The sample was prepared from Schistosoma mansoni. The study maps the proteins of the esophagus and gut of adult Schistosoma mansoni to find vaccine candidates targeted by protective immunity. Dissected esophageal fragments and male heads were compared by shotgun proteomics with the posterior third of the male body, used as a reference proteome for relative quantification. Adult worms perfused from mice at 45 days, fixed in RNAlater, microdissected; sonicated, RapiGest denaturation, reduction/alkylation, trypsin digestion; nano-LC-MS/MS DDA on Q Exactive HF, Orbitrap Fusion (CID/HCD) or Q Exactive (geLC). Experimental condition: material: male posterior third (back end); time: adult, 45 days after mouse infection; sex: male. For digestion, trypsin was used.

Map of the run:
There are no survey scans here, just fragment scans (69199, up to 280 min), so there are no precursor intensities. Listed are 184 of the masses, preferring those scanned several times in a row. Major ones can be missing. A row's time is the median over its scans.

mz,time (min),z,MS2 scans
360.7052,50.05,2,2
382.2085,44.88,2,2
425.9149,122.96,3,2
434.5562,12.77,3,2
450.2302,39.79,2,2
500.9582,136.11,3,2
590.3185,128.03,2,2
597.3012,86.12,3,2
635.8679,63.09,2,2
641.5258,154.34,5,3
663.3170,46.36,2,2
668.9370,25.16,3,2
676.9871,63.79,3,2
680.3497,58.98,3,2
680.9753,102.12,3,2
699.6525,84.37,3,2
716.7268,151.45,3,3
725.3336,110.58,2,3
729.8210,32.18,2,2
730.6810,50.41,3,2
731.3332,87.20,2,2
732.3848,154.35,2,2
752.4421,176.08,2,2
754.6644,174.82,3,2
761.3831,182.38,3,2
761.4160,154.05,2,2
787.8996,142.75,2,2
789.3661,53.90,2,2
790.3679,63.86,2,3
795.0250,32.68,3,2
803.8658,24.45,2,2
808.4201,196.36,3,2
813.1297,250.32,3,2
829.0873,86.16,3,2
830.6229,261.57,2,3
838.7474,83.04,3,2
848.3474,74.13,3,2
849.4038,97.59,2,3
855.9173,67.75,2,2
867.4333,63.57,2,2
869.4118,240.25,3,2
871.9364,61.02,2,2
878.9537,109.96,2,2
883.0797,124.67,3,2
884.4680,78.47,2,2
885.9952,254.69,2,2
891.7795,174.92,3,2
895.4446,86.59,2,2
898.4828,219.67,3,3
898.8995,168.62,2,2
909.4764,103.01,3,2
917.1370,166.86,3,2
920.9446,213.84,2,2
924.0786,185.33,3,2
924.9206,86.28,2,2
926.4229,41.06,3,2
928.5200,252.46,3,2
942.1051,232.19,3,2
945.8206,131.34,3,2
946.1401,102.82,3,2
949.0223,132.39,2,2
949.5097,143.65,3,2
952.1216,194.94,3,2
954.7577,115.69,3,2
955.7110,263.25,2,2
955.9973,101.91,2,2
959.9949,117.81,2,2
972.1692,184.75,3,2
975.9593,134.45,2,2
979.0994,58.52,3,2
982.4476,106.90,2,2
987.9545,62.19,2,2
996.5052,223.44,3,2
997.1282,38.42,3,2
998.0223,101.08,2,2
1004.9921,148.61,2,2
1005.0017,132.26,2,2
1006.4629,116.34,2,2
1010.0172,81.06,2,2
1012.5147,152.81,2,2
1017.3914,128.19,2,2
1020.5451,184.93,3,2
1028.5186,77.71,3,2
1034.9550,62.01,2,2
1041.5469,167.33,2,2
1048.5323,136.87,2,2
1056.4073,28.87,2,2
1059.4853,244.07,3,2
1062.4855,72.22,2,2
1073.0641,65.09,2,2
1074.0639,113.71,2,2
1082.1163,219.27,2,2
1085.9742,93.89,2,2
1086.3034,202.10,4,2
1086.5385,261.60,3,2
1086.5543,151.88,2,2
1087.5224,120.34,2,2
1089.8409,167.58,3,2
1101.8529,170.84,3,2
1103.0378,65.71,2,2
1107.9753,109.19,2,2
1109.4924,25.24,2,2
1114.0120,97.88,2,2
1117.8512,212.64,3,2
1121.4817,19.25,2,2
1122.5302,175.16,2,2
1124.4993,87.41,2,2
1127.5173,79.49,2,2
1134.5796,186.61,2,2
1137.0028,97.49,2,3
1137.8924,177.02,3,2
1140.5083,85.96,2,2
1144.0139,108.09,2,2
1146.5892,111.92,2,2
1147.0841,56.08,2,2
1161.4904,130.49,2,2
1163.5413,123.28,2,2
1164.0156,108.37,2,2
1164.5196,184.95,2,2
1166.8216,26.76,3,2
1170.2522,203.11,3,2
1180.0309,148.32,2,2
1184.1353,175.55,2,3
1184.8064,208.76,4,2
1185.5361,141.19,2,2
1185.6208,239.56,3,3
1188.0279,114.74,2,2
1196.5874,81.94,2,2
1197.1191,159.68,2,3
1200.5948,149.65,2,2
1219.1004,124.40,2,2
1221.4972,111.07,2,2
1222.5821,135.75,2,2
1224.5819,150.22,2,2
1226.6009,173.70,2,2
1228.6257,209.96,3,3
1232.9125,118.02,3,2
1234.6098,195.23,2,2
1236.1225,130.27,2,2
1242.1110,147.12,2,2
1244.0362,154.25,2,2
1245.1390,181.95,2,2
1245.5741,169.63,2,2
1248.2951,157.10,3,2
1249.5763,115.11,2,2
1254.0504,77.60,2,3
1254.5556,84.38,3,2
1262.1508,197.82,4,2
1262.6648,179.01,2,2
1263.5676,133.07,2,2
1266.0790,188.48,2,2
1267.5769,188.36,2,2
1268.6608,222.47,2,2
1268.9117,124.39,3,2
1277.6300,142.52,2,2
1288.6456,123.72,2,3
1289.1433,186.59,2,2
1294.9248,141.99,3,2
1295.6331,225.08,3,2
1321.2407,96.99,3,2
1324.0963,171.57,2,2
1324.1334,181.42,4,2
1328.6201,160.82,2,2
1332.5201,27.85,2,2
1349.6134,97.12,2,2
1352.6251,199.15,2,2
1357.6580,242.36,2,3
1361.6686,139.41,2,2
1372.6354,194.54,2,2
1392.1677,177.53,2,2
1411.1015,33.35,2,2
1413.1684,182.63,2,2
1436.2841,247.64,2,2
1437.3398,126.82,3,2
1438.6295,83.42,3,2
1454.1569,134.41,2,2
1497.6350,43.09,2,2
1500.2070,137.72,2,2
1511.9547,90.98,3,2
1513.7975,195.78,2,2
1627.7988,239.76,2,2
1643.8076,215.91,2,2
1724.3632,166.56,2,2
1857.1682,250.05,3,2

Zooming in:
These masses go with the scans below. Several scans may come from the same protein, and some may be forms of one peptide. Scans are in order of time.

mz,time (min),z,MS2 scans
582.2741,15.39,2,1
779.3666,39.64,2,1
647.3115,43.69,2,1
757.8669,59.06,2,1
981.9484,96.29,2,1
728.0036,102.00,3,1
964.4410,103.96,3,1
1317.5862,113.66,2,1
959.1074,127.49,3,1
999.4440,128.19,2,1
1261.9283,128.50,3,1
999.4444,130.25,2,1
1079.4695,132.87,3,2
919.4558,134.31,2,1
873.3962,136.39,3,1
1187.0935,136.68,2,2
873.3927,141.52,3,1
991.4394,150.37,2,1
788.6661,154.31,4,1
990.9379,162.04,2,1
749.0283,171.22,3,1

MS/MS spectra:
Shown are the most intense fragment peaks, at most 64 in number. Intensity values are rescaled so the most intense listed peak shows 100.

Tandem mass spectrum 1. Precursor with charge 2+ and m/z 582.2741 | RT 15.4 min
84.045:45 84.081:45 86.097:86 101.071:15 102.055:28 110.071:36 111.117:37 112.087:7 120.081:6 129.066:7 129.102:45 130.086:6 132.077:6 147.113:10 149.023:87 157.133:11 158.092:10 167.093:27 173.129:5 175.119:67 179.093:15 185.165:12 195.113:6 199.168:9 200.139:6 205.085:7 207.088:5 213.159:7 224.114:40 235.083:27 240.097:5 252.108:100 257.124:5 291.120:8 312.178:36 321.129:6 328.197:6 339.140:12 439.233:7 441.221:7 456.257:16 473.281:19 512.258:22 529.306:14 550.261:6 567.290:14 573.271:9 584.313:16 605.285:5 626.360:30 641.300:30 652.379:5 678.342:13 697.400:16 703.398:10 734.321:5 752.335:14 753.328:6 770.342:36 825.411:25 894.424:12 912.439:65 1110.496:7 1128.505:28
Putative peptide: GH[Carbamidomethyl]SFTTTAER
ID confidence: doubtful
Competing matches: nothing close
From: a variant or close relative of Actin-2 (P53471), if the peptide is right
Peak labels: 84.045 imm. E-H2O; 102.055 imm. E; 110.071 imm. H; 112.087 imm. R-NH3; 120.081 imm. F; 158.092 y1-NH3; 175.119 y1; 224.114 a2; 252.108 b2; 321.129 b3-H2O; 339.140 b3; 573.271 precursor-H2O²⁺; 678.342 y6; 825.411 y7; 894.424 y8-H2O; 912.439 y8

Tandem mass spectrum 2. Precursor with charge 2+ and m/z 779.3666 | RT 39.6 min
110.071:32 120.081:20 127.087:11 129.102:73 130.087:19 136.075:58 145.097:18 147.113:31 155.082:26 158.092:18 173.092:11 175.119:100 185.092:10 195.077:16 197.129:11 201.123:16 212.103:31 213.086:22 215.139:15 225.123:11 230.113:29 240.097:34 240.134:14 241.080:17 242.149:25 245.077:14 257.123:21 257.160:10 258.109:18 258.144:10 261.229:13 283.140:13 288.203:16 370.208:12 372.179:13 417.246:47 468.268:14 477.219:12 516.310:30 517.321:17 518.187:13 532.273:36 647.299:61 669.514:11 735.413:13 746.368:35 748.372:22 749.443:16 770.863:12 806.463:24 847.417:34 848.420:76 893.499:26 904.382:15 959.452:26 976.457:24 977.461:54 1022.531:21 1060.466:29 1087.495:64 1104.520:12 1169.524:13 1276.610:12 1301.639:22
Putative peptide: QEYDESGPAIVH[Carbamidomethyl]R
ID confidence: leaning
Competing matches: nothing close
From: a variant or close relative of Actin-2 (P53471), if the peptide is right
Peak labels: 110.071 imm. H; 136.075 imm. Y; 158.092 y1-NH3; 175.119 y1; 230.113 a2; 240.097 b2-H2O; 241.080 b2-NH3; 258.109 b2; 468.268 y3; 518.187 b4-H2O; 749.443 y6; 770.863 precursor-NH3²⁺; 806.463 y7; 893.499 y8; 1022.531 y9

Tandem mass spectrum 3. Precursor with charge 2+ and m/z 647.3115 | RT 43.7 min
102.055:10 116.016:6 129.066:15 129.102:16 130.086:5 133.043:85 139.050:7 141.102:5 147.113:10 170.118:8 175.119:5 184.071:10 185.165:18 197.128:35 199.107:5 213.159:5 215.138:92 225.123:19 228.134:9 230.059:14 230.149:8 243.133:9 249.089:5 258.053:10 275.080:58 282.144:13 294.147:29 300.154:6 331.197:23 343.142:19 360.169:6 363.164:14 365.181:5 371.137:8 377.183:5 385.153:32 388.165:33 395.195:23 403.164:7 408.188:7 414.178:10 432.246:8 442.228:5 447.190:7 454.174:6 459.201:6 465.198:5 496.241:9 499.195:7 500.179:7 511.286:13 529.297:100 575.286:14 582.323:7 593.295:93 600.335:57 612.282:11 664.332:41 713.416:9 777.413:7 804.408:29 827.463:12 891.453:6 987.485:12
Putative peptide: EIC[Carbamidomethyl]NLAPTTM[Oxidation]K
ID confidence: confident
Competing matches: nothing close
From: a variant or close relative of Actin-2 (P53471)
Peak labels: 102.055 a1; 129.102 y1-H2O; 130.086 y1-NH3; 133.043 imm. C(cam); 147.113 y1; 215.138 a2; 225.123 b2-H2O; 230.149 y2-CH4SO; 243.133 b2; 282.144 internal PTT-H2O; 294.147 y2; 300.154 internal PTT; 331.197 y3-CH4SO; 377.183 y3-H2O; 385.153 b3-H2O; 388.165 internal IC[Carbamidomethyl]N; 395.195 y3; 403.164 b3; 432.246 y4-CH4SO; 447.190 internal PTTM[Oxidation]; 459.201 internal C[Carbamidomethyl]NLA; 496.241 y4; 499.195 b4-H2O; 500.179 b4-NH3; 529.297 y5-CH4SO; 575.286 y5-H2O; 593.295 y5; 600.335 y6-CH4SO; 612.282 b5-H2O; 664.332 y6; 713.416 y7-CH4SO; 777.413 y7; 827.463 y8-CH4SO; 891.453 y8; 987.485 y9-CH4SO

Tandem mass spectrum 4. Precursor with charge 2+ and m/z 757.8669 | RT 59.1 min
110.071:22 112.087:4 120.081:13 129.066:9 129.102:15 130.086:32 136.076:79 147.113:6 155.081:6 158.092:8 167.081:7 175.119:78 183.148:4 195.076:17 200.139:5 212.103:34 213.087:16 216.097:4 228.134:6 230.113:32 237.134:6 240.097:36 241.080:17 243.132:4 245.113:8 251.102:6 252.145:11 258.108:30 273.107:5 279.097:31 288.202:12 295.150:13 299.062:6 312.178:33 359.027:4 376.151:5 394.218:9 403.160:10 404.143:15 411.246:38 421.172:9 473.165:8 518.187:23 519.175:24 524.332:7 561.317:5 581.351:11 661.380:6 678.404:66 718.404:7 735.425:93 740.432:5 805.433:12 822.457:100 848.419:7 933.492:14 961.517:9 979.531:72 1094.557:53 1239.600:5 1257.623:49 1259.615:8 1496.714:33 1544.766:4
Putative peptide: QEYDE[Methyl]SGPAIVHR
ID confidence: fairly confident
Competing matches: nothing close
From: a variant or close relative of Actin-2 (P53471)
Peak labels: 110.071 imm. H; 112.087 imm. R-NH3; 136.076 imm. Y; 155.081 internal GP; 158.092 y1-NH3; 175.119 y1; 230.113 a2; 237.134 internal VH; 240.097 b2-H2O; 241.080 b2-NH3; 251.102 internal YD-CO; 258.108 b2; 279.097 internal YD; 295.150 y2-NH3; 312.178 y2; 394.218 y3-NH3; 403.160 b3-H2O; 404.143 b3-NH3; 411.246 y3; 421.172 b3; 518.187 b4-H2O; 519.175 b4-NH3; 524.332 y4; 961.517 y9-H2O; 979.531 y9; 1094.557 y10; 1239.600 y11-H2O; 1257.623 y11

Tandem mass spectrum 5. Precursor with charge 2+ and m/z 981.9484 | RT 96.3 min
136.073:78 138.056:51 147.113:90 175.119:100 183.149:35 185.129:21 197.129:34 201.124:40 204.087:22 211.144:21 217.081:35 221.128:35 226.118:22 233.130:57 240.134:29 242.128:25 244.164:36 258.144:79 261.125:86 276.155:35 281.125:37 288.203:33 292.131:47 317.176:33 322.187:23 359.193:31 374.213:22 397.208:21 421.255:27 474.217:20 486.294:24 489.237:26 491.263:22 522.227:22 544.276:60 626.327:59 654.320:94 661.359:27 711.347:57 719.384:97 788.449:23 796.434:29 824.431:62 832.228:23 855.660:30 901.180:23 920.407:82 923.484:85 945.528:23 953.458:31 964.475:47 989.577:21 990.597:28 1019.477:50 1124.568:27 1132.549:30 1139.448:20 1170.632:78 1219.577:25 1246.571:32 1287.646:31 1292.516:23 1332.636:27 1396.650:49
Putative peptide: YPIE[Methyl]HGIVSNW[Oxidation]DDMEK
ID confidence: tentative
Competing matches: YPIE[Methyl]HGIVSNWDDM[Oxidation]EK [doubtful]
The peaks do not settle the modification site.
From: a variant or close relative of Actin-2 (P53471)
Peak labels (first sequence): 136.073 imm. Y; 147.113 y1; 233.130 a2; 258.144 y2-H2O; 261.125 b2; 276.155 y2; 374.213 b3; 491.263 internal PIE[Methyl]H; 522.227 y4; 626.327 a5; 654.320 b5; 711.347 b6; 796.434 a7; 824.431 b7; 923.484 b8; 1124.568 b10; 1139.448 y9

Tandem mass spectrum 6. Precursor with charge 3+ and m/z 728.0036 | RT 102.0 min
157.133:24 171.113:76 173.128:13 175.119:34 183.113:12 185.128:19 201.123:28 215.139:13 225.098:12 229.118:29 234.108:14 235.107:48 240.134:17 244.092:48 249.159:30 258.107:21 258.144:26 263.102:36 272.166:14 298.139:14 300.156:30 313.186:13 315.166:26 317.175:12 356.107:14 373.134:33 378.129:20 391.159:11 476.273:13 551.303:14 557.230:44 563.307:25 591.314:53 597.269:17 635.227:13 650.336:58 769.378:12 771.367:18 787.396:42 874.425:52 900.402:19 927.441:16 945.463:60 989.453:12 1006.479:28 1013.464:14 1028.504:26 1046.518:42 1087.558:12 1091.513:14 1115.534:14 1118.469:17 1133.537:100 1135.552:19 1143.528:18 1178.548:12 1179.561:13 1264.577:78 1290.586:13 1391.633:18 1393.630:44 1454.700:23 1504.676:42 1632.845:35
Putative peptide: VALDFDQEMSTASHSSSLEK
ID confidence: confident
Competing matches: nothing close
From: a variant or close relative of Actin-2 (P53471)
Peak labels: 157.133 internal AL-CO; 171.113 b2; 173.128 internal SL-CO; 183.113 internal SL-H2O; 185.128 internal AL; 201.123 internal SL; 225.098 internal SH; 229.118 internal LD; 235.107 internal DF-CO; 244.092 internal DQ; 258.107 internal QE; 258.144 y2-H2O; 263.102 internal DF; 300.156 internal ALD; 373.134 internal DQE; 378.129 internal DFD; 391.159 internal FDQ; 476.273 y4; 563.307 y5; 650.336 y6; 769.378 y7-H2O; 771.367 b7-H2O; 787.396 y7; 874.425 y8; 900.402 b8-H2O; 945.463 y9; 1028.504 y10-H2O; 1046.518 y10; 1115.534 y11-H2O; 1118.469 b10-H2O; 1133.537 y11; 1264.577 y12; 1393.630 y13; 1504.676 y14-NH3

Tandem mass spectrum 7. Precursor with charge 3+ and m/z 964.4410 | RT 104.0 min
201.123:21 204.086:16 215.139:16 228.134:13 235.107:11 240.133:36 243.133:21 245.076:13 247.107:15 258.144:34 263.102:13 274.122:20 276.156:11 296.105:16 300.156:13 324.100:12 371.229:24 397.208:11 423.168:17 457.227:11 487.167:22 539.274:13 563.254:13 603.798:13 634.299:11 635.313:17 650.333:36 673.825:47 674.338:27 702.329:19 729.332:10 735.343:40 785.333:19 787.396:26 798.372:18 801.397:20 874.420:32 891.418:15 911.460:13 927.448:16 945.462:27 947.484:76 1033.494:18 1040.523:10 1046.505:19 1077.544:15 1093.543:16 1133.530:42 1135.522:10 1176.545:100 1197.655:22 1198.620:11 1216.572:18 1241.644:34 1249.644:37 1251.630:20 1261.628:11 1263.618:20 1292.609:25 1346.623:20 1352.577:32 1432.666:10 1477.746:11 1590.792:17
Compared with scan 6, this peptide measures about 709.31 Da heavier. Shared peaks include scan 6's y6, y7, y8, y9, y10 and y11.
Putative peptide: EKLC[Carbamidomethyl]YVALDFDQEM[Oxidation]STASHSSSLEK
ID confidence: fairly confident
Competing matches: nothing close
From: a variant or close relative of Actin-2 (P53471)
Peak labels: 240.133 b2-H2O; 258.144 b2; 276.156 y2; 300.156 internal ALD; 371.229 b3; 423.168 internal C[Carbamidomethyl]YV; 650.333 y6; 787.396 y7; 874.420 y8; 927.448 y9-H2O; 945.462 y9; 1046.505 y10; 1133.530 y11; 1216.572 y12-CH4SO

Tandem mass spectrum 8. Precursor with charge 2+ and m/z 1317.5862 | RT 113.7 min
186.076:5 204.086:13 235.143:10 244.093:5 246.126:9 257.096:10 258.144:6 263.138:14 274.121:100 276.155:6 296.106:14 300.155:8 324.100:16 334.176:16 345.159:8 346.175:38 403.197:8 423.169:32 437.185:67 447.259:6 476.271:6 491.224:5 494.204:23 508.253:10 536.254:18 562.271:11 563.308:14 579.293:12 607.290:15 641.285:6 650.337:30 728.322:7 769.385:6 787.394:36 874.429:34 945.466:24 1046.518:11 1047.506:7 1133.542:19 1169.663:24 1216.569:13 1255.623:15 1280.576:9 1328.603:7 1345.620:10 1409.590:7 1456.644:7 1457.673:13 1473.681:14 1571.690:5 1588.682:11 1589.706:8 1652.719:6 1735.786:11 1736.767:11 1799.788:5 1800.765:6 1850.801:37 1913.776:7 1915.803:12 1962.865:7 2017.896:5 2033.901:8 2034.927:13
Against scan 7, this peptide measures about 257.14 Da lighter. Recurring here: scan 7's y2, y6, y7, y8, y9, y10 and y11.
Putative peptide: LC[Carbamidomethyl]YVALDFDQEM[Oxidation]STASHSSSLEK
ID confidence: confident
Competing matches: nothing close
From: a variant or close relative of Actin-2 (P53471)
Peak labels: 235.143 internal YV-CO; 244.093 internal DQ; 246.126 a2; 258.144 y2-H2O; 263.138 internal YV; 274.121 b2; 276.155 y2; 296.106 internal C[Carbamidomethyl]Y-CO; 300.155 internal ALD; 324.100 internal C[Carbamidomethyl]Y; 334.176 internal YVA; 423.169 internal C[Carbamidomethyl]YV; 437.185 b3; 447.259 internal YVAL; 476.271 y4; 494.204 internal C[Carbamidomethyl]YVA; 536.254 b4; 563.308 y5; 579.293 a5; 607.290 b5; 650.337 y6; 769.385 y7-H2O; 787.394 y7; 874.429 y8; 945.466 y9; 1046.518 y10; 1133.542 y11; 1280.576 y12; 1345.620 y13-CH4SO; 1473.681 y14-CH4SO; 1588.682 b13; 1652.719 y15; 1735.786 y16-CH4SO; 1799.788 y16; 1850.801 y17-CH4SO; 2034.927 y19-CH4SO

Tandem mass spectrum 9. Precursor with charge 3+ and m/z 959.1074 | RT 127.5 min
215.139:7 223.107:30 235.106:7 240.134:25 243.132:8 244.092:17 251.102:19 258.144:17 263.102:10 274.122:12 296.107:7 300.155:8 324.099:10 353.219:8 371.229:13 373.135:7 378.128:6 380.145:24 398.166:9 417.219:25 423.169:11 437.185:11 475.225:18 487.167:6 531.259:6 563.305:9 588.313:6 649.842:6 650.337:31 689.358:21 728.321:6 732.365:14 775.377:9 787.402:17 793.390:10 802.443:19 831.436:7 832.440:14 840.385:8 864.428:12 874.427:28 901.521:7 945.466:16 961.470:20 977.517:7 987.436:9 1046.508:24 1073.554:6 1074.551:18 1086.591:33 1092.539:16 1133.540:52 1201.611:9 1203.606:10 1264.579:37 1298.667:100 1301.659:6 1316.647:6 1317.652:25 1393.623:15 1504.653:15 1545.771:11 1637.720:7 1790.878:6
Relative to scan 7, this peptide measures about 16.00 Da lighter. The peaks in common include that scan's b2, b3, y6, y7, y8, y9, y10 and y11.
Putative peptide: EKLC[Carbamidomethyl]YVALDFDQEMSTASHSSSLEK
ID confidence: confident
Competing matches: nothing close
From: a variant or close relative of Actin-2 (P53471)
Peak labels: 240.134 b2-H2O; 258.144 b2; 300.155 internal ALD; 353.219 b3-H2O; 371.229 b3; 373.135 internal DQE; 378.128 internal DFD; 423.169 internal C[Carbamidomethyl]YV; 437.185 internal LC[Carbamidomethyl]Y; 531.259 b4; 563.305 y5; 650.337 y6; 775.377 b6-H2O; 787.402 y7; 793.390 b6; 864.428 b7; 874.427 y8; 945.466 y9; 977.517 b8; 1046.508 y10; 1092.539 b9; 1133.540 y11; 1264.579 y12; 1393.623 y13; 1504.653 y14-NH3
Probably co-isolated: LEQDINELEVSLDGANR, 2+, precursor 957.97. Ions: 243.132 b2; 417.219 y4; 732.365 y7; 831.436 y8; 1073.554 y10; 1316.647 y12

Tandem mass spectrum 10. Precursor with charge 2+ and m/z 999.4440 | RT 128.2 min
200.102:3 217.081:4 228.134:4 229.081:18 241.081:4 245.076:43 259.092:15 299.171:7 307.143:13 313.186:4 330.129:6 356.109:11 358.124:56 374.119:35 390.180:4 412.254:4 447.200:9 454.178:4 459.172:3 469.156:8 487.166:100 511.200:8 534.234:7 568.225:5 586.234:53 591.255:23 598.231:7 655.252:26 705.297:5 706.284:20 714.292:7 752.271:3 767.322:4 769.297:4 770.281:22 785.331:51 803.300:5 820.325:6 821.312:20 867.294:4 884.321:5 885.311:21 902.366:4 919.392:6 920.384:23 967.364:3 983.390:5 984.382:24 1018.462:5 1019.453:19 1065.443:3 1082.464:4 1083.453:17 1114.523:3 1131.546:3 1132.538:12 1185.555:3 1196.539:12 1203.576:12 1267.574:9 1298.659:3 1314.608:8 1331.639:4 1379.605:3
Putative peptide: MGDEDVAALVIDNGSGM[Oxidation]C[Carbamidomethyl]K
ID confidence: fairly confident
Competing matches: nothing close
From: a variant or close relative of Actin-2 (P53471)
Peak labels: 307.143 y2; 390.180 y3-CH4SO; 447.200 y4-CH4SO; 454.178 y3; 511.200 y4; 534.234 y5-CH4SO; 591.255 y6-CH4SO; 598.231 y5; 655.252 y6; 705.297 y7-CH4SO; 752.271 y7-NH3; 769.297 y7; 820.325 y8-CH4SO; 867.294 y8-NH3; 884.321 y8

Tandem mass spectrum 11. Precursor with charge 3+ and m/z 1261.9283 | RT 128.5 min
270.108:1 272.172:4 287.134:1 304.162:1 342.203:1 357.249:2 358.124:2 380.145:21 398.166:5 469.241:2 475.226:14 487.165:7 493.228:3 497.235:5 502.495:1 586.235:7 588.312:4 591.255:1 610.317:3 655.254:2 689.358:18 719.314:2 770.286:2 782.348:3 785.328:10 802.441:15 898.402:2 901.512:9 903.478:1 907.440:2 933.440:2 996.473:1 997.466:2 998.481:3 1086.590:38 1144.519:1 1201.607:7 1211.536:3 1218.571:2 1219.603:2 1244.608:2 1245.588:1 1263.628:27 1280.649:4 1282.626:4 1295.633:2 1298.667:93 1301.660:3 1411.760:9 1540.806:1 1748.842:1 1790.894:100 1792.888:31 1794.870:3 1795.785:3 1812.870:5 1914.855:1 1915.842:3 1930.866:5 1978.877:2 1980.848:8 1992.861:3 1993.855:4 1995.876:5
Putative peptide: LDFDQEMSTASHSSSLEKSYELPDGQVITIGNER
ID confidence: fairly confident
Competing matches: nothing close
From: a variant or close relative of Actin-2 (P53471)
Peak labels: 270.108 internal PDG; 287.134 y2-NH3; 304.162 y2; 380.145 internal SYE; 398.166 internal PDGQ; 475.226 y4; 493.228 internal SYEL; 497.235 internal PDGQV; 588.312 y5; 610.317 internal PDGQVI; 689.358 y6; 802.441 y7; 901.512 y8; 1086.590 y10; 1201.607 y11; 1280.649 y12-H2O; 1298.667 y12; 1411.760 y13; 1540.806 y14; 1790.894 y16

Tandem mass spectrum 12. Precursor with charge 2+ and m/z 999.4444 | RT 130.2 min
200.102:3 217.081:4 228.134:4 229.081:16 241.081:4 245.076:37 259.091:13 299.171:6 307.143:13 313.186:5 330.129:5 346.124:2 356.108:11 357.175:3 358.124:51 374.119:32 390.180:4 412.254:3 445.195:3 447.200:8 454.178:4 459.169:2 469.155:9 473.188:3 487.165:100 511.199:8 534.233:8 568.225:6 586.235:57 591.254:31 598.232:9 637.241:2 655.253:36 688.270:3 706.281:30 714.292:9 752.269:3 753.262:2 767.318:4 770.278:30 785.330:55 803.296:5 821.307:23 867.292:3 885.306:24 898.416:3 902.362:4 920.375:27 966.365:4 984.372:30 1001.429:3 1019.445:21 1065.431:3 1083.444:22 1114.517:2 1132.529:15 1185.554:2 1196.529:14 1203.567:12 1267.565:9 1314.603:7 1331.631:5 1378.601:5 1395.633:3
Same precursor as scan 10, but 2 min later. Recurring here: scan 10's y2, y3, y4, y5 and y6.
Putative peptide: MGDEDVAALVIDNGSGM[Oxidation]C[Carbamidomethyl]K
ID confidence: fairly confident
Competing matches: nothing close
From: a variant or close relative of Actin-2 (P53471)
Peak labels: 307.143 y2; 390.180 y3-CH4SO; 447.200 y4-CH4SO; 454.178 y3; 511.199 y4; 534.233 y5-CH4SO; 591.254 y6-CH4SO; 598.232 y5; 637.241 y6-H2O; 655.253 y6; 752.269 y7-NH3; 867.292 y8-NH3

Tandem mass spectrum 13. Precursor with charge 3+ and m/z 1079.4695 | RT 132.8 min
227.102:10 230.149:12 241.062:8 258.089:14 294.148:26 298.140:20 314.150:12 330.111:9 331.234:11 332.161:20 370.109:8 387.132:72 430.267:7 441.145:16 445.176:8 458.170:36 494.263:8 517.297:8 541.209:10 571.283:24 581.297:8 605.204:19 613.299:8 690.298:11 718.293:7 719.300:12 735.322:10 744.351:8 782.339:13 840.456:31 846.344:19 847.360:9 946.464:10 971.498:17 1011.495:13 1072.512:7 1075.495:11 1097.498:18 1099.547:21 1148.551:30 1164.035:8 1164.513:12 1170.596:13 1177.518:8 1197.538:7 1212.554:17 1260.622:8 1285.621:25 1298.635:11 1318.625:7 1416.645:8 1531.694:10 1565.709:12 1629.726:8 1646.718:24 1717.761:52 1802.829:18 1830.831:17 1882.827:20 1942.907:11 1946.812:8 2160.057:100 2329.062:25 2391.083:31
Putative peptide: C[Carbamidomethyl]PEAM[Oxidation]LQPSFLGMEC[Carbamidomethyl]SGIHETTYSSIM[Oxidation]K
ID confidence: confident
Competing matches: nothing close
From: a variant or close relative of Actin-2 (P53471)
Peak labels: 230.149 y2-CH4SO; 258.089 b2; 294.148 y2; 298.140 internal PEA; 332.161 internal AM[Oxidation]L; 387.132 b3; 430.267 y4-CH4SO; 445.176 internal PEAM[Oxidation]; 458.170 b4; 494.263 y4; 517.297 y5-CH4SO; 541.209 b5-CH4SO; 581.297 y5; 605.204 b5; 690.298 a6; 718.293 b6; 744.351 y6; 846.344 b7; 946.464 y8; 1011.495 y9-CH4SO; 1075.495 y9; 1148.551 y10-CH4SO; 1177.518 b10; 1212.554 y10; 1416.645 y25-H2O²⁺; 1629.726 y14; 1882.827 y17-CH4SO; 1946.812 y17; 2391.083 y21

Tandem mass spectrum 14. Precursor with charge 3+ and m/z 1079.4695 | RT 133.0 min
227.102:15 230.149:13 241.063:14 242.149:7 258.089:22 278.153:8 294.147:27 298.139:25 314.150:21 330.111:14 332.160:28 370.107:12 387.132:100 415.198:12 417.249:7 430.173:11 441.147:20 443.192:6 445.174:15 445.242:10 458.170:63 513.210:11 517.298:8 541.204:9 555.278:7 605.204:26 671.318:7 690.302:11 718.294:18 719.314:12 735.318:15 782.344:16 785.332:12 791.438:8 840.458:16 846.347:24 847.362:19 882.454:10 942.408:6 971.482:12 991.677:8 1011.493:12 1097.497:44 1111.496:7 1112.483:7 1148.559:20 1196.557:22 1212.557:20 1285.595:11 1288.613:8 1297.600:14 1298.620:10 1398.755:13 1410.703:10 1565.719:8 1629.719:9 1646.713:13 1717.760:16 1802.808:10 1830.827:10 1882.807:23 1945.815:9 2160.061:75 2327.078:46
The same precursor as scan 13 and at about the same time. Recurring here: scan 13's b3, b4, b5, b6, b7, y2, y10 and y14.
Putative peptide: C[Carbamidomethyl]PEAM[Oxidation]LQPSFLGMEC[Carbamidomethyl]SGIHETTYSSIM[Oxidation]K
ID confidence: fairly confident
Competing matches: nothing close
From: a variant or close relative of Actin-2 (P53471)
Peak labels: 230.149 y2-CH4SO; 258.089 b2; 294.147 y2; 298.139 internal PEA; 332.160 internal AM[Oxidation]L; 387.132 b3; 430.173 a4; 445.174 internal PEAM[Oxidation]; 445.242 internal PSFL; 458.170 b4; 517.298 y5-CH4SO; 541.204 b5-CH4SO; 605.204 b5; 718.294 b6; 782.344 b7-CH4SO; 846.347 b7; 882.454 y8-CH4SO; 1011.493 y9-CH4SO; 1148.559 y10-CH4SO; 1212.557 y10; 1565.719 y14-CH4SO; 1629.719 y14

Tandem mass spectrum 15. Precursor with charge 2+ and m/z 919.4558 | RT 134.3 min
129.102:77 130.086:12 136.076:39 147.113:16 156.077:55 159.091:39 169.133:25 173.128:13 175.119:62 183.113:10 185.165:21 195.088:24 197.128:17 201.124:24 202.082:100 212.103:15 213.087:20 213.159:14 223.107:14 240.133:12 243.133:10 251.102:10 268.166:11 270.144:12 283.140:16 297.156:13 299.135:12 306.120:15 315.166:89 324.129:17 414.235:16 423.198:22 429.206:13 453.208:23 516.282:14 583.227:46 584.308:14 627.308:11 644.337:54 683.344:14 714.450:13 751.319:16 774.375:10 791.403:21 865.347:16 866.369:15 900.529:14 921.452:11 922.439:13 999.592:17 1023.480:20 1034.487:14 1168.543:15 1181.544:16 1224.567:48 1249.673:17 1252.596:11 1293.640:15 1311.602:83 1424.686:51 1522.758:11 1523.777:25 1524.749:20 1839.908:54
Putative peptide: SNIVLSGGSTMFPGISDR
ID confidence: confident
Competing matches: nothing close
From: a variant or close relative of Actin-2 (P53471)
Peak labels: 175.119 y1; 202.082 b2; 268.166 internal PGI; 297.156 b3-H2O; 315.166 b3; 414.235 b4; 627.308 y6-NH3; 644.337 y6; 774.375 y7-NH3; 791.403 y7; 922.439 y8; 1224.567 y12; 1311.602 y13; 1424.686 y14

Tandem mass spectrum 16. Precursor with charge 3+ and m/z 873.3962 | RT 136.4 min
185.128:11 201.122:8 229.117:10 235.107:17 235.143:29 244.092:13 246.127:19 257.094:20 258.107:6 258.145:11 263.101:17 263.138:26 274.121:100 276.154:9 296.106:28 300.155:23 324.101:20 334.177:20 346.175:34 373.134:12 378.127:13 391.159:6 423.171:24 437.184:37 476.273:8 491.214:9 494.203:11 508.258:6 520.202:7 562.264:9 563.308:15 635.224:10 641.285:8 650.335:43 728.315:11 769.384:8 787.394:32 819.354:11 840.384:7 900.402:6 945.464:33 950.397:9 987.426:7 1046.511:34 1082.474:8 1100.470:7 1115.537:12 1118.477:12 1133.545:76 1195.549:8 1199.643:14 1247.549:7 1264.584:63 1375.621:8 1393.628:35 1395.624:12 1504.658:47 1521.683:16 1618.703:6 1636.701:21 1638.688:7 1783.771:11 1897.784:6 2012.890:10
Against scan 8, the neutral mass is about 15.99 Da lighter. Shared peaks include that scan's y2, y4, y5, y6, y7, y9, y10 and y11. Shifted by that mass: scan 8's y12 to 1264.584, y15 to 1636.701, y16 to 1783.771.
Putative peptide: LC[Carbamidomethyl]YVALDFDQEMSTASHSSSLEK
ID confidence: confident
Competing matches: nothing close
From: a variant or close relative of Actin-2 (P53471)
Peak labels: 185.128 internal AL; 201.122 internal SL; 229.117 internal LD; 235.107 internal DF-CO; 235.143 internal YV-CO; 244.092 internal DQ; 246.127 a2; 258.107 internal QE; 258.145 y2-H2O; 263.101 internal DF; 263.138 internal YV; 274.121 b2; 276.154 y2; 296.106 internal C[Carbamidomethyl]Y-CO; 300.155 internal ALD; 324.101 internal C[Carbamidomethyl]Y; 334.177 internal YVA; 373.134 internal DQE; 378.127 internal DFD; 391.159 internal FDQ; 423.171 internal C[Carbamidomethyl]YV; 437.184 b3; 476.273 y4; 491.214 internal LDFD; 520.202 internal FDQE; 563.308 y5; 650.335 y6; 769.384 y7-H2O; 787.394 y7; 945.464 y9; 1046.511 y10; 1115.537 y11-H2O; 1133.545 y11; 1247.549 y12-NH3; 1264.584 y12; 1375.621 y13-H2O; 1393.628 y13; 1504.658 y14-NH3; 1521.683 y14; 1618.703 y15-H2O; 1636.701 y15; 1783.771 y16

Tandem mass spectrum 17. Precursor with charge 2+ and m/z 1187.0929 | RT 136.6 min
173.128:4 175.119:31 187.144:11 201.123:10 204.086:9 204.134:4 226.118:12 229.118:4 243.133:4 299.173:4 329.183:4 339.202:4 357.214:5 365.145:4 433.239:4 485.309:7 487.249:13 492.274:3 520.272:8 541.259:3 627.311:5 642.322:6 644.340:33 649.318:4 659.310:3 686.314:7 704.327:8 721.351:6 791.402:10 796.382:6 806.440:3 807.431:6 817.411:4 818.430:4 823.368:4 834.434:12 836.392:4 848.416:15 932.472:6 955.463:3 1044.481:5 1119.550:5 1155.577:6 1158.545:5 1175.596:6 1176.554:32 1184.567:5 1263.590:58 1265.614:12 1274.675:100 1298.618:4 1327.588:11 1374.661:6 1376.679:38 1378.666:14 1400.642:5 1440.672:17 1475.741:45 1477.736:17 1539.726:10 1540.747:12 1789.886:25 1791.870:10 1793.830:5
Relative to scan 15, this peptide measures about 535.27 Da heavier. Shared peaks include scan 15's y1, y6 and y7.
Putative peptide: KDLYSNIVLSGGSTM[Oxidation]FPGISDR
ID confidence: fairly confident
Competing matches: nothing close
From: a variant or close relative of Actin-2 (P53471)
Peak labels: 175.119 y1; 226.118 b2-H2O; 339.202 b3-H2O; 357.214 b3; 365.145 internal YSN; 520.272 b4; 627.311 y6-NH3; 644.340 y6; 704.327 b6-NH3; 721.351 b6; 791.402 y7; 806.440 a7; 817.411 b7-NH3; 834.434 b7; 1176.554 y12-CH4SO; 1263.590 y13-CH4SO; 1327.588 y13; 1376.679 y14-CH4SO; 1440.672 y14; 1475.741 y15-CH4SO; 1539.726 y15

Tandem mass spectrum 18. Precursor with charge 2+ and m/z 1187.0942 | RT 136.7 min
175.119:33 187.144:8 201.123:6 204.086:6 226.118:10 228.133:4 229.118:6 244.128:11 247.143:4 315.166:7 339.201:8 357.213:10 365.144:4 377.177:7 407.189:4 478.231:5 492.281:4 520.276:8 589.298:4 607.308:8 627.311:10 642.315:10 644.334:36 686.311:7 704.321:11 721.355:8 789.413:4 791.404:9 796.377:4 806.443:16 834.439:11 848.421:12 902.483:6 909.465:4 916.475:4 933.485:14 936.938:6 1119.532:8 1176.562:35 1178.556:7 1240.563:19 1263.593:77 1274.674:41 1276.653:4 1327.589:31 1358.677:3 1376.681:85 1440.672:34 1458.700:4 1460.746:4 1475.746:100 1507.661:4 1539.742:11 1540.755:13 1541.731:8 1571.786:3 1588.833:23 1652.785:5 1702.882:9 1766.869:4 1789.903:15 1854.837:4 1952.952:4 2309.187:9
The same precursor as scan 17 and at about the same time. Shared peaks include that scan's b6, b7, y1, y6, y7, y13, y14 and y15.
Putative peptide: KDLYSNIVLSGGSTM[Oxidation]FPGISDR
ID confidence: confident
Competing matches: nothing close
From: a variant or close relative of Actin-2 (P53471)
Peak labels: 175.119 y1; 226.118 b2-H2O; 244.128 b2; 315.166 internal SNI; 339.201 b3-H2O; 357.213 b3; 365.144 internal YSN; 377.177 y3; 478.231 internal LYSN; 492.281 a4; 520.276 b4; 589.298 b5-H2O; 607.308 b5; 627.311 y6-NH3; 644.334 y6; 704.321 b6-NH3; 721.355 b6; 791.404 y7; 806.443 a7; 834.439 b7; 916.475 b8-NH3; 1176.562 y12-CH4SO; 1240.563 y12; 1263.593 y13-CH4SO; 1327.589 y13; 1376.681 y14-CH4SO; 1440.672 y14; 1475.746 y15-CH4SO; 1539.742 y15; 1540.755 y15 iso1; 1588.833 y16-CH4SO; 1702.882 y17-CH4SO; 1766.869 y17; 1789.903 y18-CH4SO

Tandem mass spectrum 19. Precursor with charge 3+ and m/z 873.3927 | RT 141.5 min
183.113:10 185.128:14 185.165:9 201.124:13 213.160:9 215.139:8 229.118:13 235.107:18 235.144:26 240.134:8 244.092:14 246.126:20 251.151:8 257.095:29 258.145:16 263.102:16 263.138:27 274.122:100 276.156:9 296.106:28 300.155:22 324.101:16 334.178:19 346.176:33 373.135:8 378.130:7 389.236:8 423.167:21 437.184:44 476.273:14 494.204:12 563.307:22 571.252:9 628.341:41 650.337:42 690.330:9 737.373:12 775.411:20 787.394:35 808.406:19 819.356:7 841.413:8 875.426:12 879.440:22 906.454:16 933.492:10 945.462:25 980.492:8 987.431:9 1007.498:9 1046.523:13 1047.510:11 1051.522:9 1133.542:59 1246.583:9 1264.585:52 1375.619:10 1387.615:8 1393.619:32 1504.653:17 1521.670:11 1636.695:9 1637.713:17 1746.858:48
Same precursor as scan 16, but 5 min later. Recurring here: scan 16's y7, y9, y10, y11, y12, y13, y14 and y15.
Putative peptide: LC[Carbamidomethyl]YVALDFDQEMSTASHSSSLEK
ID confidence: confident
Competing matches: nothing close
From: a variant or close relative of Actin-2 (P53471)
Peak labels: 183.113 internal SL-H2O; 185.128 internal AL; 201.124 internal SL; 229.118 internal LD; 235.107 internal DF-CO; 235.144 internal YV-CO; 244.092 internal DQ; 246.126 a2; 258.145 y2-H2O; 263.102 internal DF; 263.138 internal YV; 274.122 b2; 276.156 y2; 296.106 internal C[Carbamidomethyl]Y-CO; 300.155 internal ALD; 324.101 internal C[Carbamidomethyl]Y; 334.178 internal YVA; 373.135 internal DQE; 378.130 internal DFD; 389.236 y3; 423.167 internal C[Carbamidomethyl]YV; 437.184 b3; 476.273 y4; 494.204 internal C[Carbamidomethyl]YVA; 563.307 y5; 650.337 y6; 787.394 y7; 945.462 y9; 1046.523 y10; 1133.542 y11; 1246.583 y12-H2O; 1264.585 y12; 1375.619 y13-H2O; 1393.619 y13; 1504.653 y14-NH3; 1521.670 y14; 1636.695 y15

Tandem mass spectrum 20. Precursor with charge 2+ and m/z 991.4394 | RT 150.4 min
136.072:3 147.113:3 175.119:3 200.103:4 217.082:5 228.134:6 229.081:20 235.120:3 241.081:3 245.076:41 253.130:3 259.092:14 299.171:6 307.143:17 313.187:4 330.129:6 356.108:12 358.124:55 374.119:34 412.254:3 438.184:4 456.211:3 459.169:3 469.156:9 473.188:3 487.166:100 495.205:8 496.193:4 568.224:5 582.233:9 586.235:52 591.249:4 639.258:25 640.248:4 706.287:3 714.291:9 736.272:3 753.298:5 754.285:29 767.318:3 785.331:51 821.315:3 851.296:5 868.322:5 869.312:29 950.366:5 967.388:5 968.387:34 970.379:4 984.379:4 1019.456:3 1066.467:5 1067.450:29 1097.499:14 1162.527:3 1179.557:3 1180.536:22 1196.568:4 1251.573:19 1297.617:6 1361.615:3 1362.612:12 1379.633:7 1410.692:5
Relative to scan 10, the neutral mass is about 16.01 Da lighter. The peaks in common include that scan's y2. Moved by the same mass: scan 10's y5 to 582.233, y6 to 639.258, y7 to 753.298, y8 to 868.322.
Putative peptide: MGDEDVAALVIDNGSGMC[Carbamidomethyl]K
ID confidence: fairly confident
Competing matches: nothing close
From: a variant or close relative of Actin-2 (P53471)
Peak labels: 147.113 y1; 307.143 y2; 438.184 y3; 495.205 y4; 582.233 y5; 639.258 y6; 736.272 y7-NH3; 753.298 y7; 851.296 y8-NH3; 868.322 y8

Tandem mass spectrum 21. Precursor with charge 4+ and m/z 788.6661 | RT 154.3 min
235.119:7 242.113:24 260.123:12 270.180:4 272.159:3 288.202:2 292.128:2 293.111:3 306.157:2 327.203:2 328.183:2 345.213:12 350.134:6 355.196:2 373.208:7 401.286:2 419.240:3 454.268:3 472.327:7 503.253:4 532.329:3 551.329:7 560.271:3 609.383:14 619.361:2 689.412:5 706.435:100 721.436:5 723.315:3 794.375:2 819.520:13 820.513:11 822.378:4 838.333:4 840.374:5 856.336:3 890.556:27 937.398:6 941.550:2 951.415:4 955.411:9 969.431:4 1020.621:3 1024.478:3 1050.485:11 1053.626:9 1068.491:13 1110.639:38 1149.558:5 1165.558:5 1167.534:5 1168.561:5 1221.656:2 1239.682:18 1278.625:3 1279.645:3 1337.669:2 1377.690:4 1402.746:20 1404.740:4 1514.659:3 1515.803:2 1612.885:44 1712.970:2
Putative peptide: TTGIVLDSGDGVSHTVPIYEGYALPHAILR
ID confidence: confident
Competing matches: nothing close
From: a variant or close relative of Actin-2 (P53471)
Peak labels: 235.119 internal PH; 242.113 b3-H2O; 260.123 b3; 270.180 internal GIV; 272.159 internal TGI; 288.202 y2; 292.128 internal GYA; 293.111 internal YE; 306.157 internal PHA; 345.213 a4; 350.134 internal YEG; 355.196 b4-H2O; 373.208 b4; 401.286 y3; 419.240 internal ALPH; 454.268 b5-H2O; 472.327 y4; 503.253 internal PIYE; 560.271 internal PIYEG; 609.383 y5; 689.412 y6-NH3; 706.435 y6; 819.520 y7; 890.556 y8; 1053.626 y9; 1110.639 y10; 1239.682 y11; 1402.746 y12; 1612.885 y14

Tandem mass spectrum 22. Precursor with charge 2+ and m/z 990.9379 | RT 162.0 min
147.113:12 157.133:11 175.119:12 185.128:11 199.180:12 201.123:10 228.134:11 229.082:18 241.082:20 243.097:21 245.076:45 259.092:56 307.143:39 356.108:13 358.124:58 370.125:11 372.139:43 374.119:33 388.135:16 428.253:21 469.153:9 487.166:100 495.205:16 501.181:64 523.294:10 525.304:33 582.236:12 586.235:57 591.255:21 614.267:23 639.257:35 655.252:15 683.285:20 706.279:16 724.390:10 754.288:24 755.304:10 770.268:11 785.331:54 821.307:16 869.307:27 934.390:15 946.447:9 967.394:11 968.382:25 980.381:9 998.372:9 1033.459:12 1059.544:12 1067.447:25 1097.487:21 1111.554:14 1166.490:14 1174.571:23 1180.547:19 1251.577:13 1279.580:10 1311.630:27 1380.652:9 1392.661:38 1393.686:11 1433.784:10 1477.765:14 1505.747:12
Putative peptide: [Acetyl]-AEEEISALVIDNGSGM[Oxidation]C[Carbamidomethyl]K
ID confidence: fairly confident
Competing matches: nothing close
From: a variant or close relative of Actin-2 (P53471)
Peak labels: 147.113 y1; 243.097 b2; 307.143 y2; 372.139 b3; 501.181 b4; 591.255 y6-CH4SO; 614.267 b5; 655.252 y6; 683.285 b6-H2O; 980.381 y9-NH3

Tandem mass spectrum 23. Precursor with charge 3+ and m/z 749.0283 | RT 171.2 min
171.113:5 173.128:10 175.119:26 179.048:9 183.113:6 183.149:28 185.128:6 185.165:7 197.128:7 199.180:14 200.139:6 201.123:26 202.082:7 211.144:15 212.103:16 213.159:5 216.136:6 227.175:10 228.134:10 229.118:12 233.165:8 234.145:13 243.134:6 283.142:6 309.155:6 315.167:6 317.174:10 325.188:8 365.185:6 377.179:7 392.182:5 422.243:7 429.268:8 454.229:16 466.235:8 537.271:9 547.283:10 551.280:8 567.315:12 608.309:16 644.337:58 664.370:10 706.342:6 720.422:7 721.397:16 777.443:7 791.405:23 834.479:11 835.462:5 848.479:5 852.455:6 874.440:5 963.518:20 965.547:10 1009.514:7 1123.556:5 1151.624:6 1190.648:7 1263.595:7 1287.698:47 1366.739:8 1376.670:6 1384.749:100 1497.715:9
Compared with scan 17, the neutral mass is about 128.11 Da lighter. Shared peaks include scan 17's y1, y6 and y7. Shifted by that mass: that scan's b7 to 706.342 (b6 here).
Putative peptide: DLYSNIVLSGGSTM[Oxidation]FPGISDR
ID confidence: fairly confident
Competing matches: nothing close
From: a variant or close relative of Actin-2 (P53471)
Peak labels: 175.119 y1; 201.123 a2; 202.082 internal SGG; 229.118 b2; 315.167 internal SNI; 377.179 y3; 392.182 b3; 547.283 y5; 644.337 y6; 706.342 b6; 791.405 y7; 874.440 y8-CH4SO; 1263.595 y13-CH4SO
Probably co-isolated: LPPNIEIIAATMSK, 2+, precursor 749.42. Ions: 211.144 b2; 234.145 y2; 365.185 y3; 422.243 b4; 466.235 y4; 537.271 y5; 608.309 y6; 664.370 b6; 834.479 y8; 963.518 y9; 1190.648 y11; 1287.698 y12; 1384.749 y13

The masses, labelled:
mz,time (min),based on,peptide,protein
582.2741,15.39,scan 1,GH[Carbamidomethyl]SFTTTAER (only a guess),"a variant or close relative of Actin-2 (P53471), if the peptide is right"
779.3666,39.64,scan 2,QEYDESGPAIVH[Carbamidomethyl]R (uncertain),"a variant or close relative of Actin-2 (P53471), if the peptide is right"
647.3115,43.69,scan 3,EIC[Carbamidomethyl]NLAPTTM[Oxidation]K,a variant or close relative of Actin-2 (P53471)
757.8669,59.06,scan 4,QEYDE[Methyl]SGPAIVHR,a variant or close relative of Actin-2 (P53471)
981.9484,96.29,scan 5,YPIE[Methyl]HGIVSNW[Oxidation]DDMEK (site uncertain),a variant or close relative of Actin-2 (P53471)
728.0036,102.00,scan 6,VALDFDQEMSTASHSSSLEK,a variant or close relative of Actin-2 (P53471)
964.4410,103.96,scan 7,EKLC[Carbamidomethyl]YVALDFDQEM[Oxidation]STASHSSSLEK,a variant or close relative of Actin-2 (P53471)
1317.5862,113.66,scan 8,LC[Carbamidomethyl]YVALDFDQEM[Oxidation]STASHSSSLEK,a variant or close relative of Actin-2 (P53471)
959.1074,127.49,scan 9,EKLC[Carbamidomethyl]YVALDFDQEMSTASHSSSLEK,a variant or close relative of Actin-2 (P53471)
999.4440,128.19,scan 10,MGDEDVAALVIDNGSGM[Oxidation]C[Carbamidomethyl]K,a variant or close relative of Actin-2 (P53471)
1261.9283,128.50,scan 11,LDFDQEMSTASHSSSLEKSYELPDGQVITIGNER,a variant or close relative of Actin-2 (P53471)
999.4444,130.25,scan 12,MGDEDVAALVIDNGSGM[Oxidation]C[Carbamidomethyl]K,a variant or close relative of Actin-2 (P53471)
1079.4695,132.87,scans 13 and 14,C[Carbamidomethyl]PEAM[Oxidation]LQPSFLGMEC[Carbamidomethyl]SGIHETTYSSIM[Oxidation]K,a variant or close relative of Actin-2 (P53471)
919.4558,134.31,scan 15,SNIVLSGGSTMFPGISDR,a variant or close relative of Actin-2 (P53471)
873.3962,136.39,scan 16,LC[Carbamidomethyl]YVALDFDQEMSTASHSSSLEK,a variant or close relative of Actin-2 (P53471)
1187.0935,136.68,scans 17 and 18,KDLYSNIVLSGGSTM[Oxidation]FPGISDR,a variant or close relative of Actin-2 (P53471)
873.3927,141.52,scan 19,LC[Carbamidomethyl]YVALDFDQEMSTASHSSSLEK,a variant or close relative of Actin-2 (P53471)
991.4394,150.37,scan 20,MGDEDVAALVIDNGSGMC[Carbamidomethyl]K,a variant or close relative of Actin-2 (P53471)
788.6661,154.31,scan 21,TTGIVLDSGDGVSHTVPIYEGYALPHAILR,a variant or close relative of Actin-2 (P53471)
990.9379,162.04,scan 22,[Acetyl]-AEEEISALVIDNGSGM[Oxidation]C[Carbamidomethyl]K,a variant or close relative of Actin-2 (P53471)
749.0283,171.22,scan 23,DLYSNIVLSGGSTM[Oxidation]FPGISDR,a variant or close relative of Actin-2 (P53471)

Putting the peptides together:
- Scans 3, 4, 5, 6, 7, 8, 9, 10, 11, 12, 13, 14, 15, 16, 17, 18, 19, 20, 21, 22 and 23: 14 peptides of Actin-2 (P53471) or of its close relatives. Scans 1 and 2 may belong here too.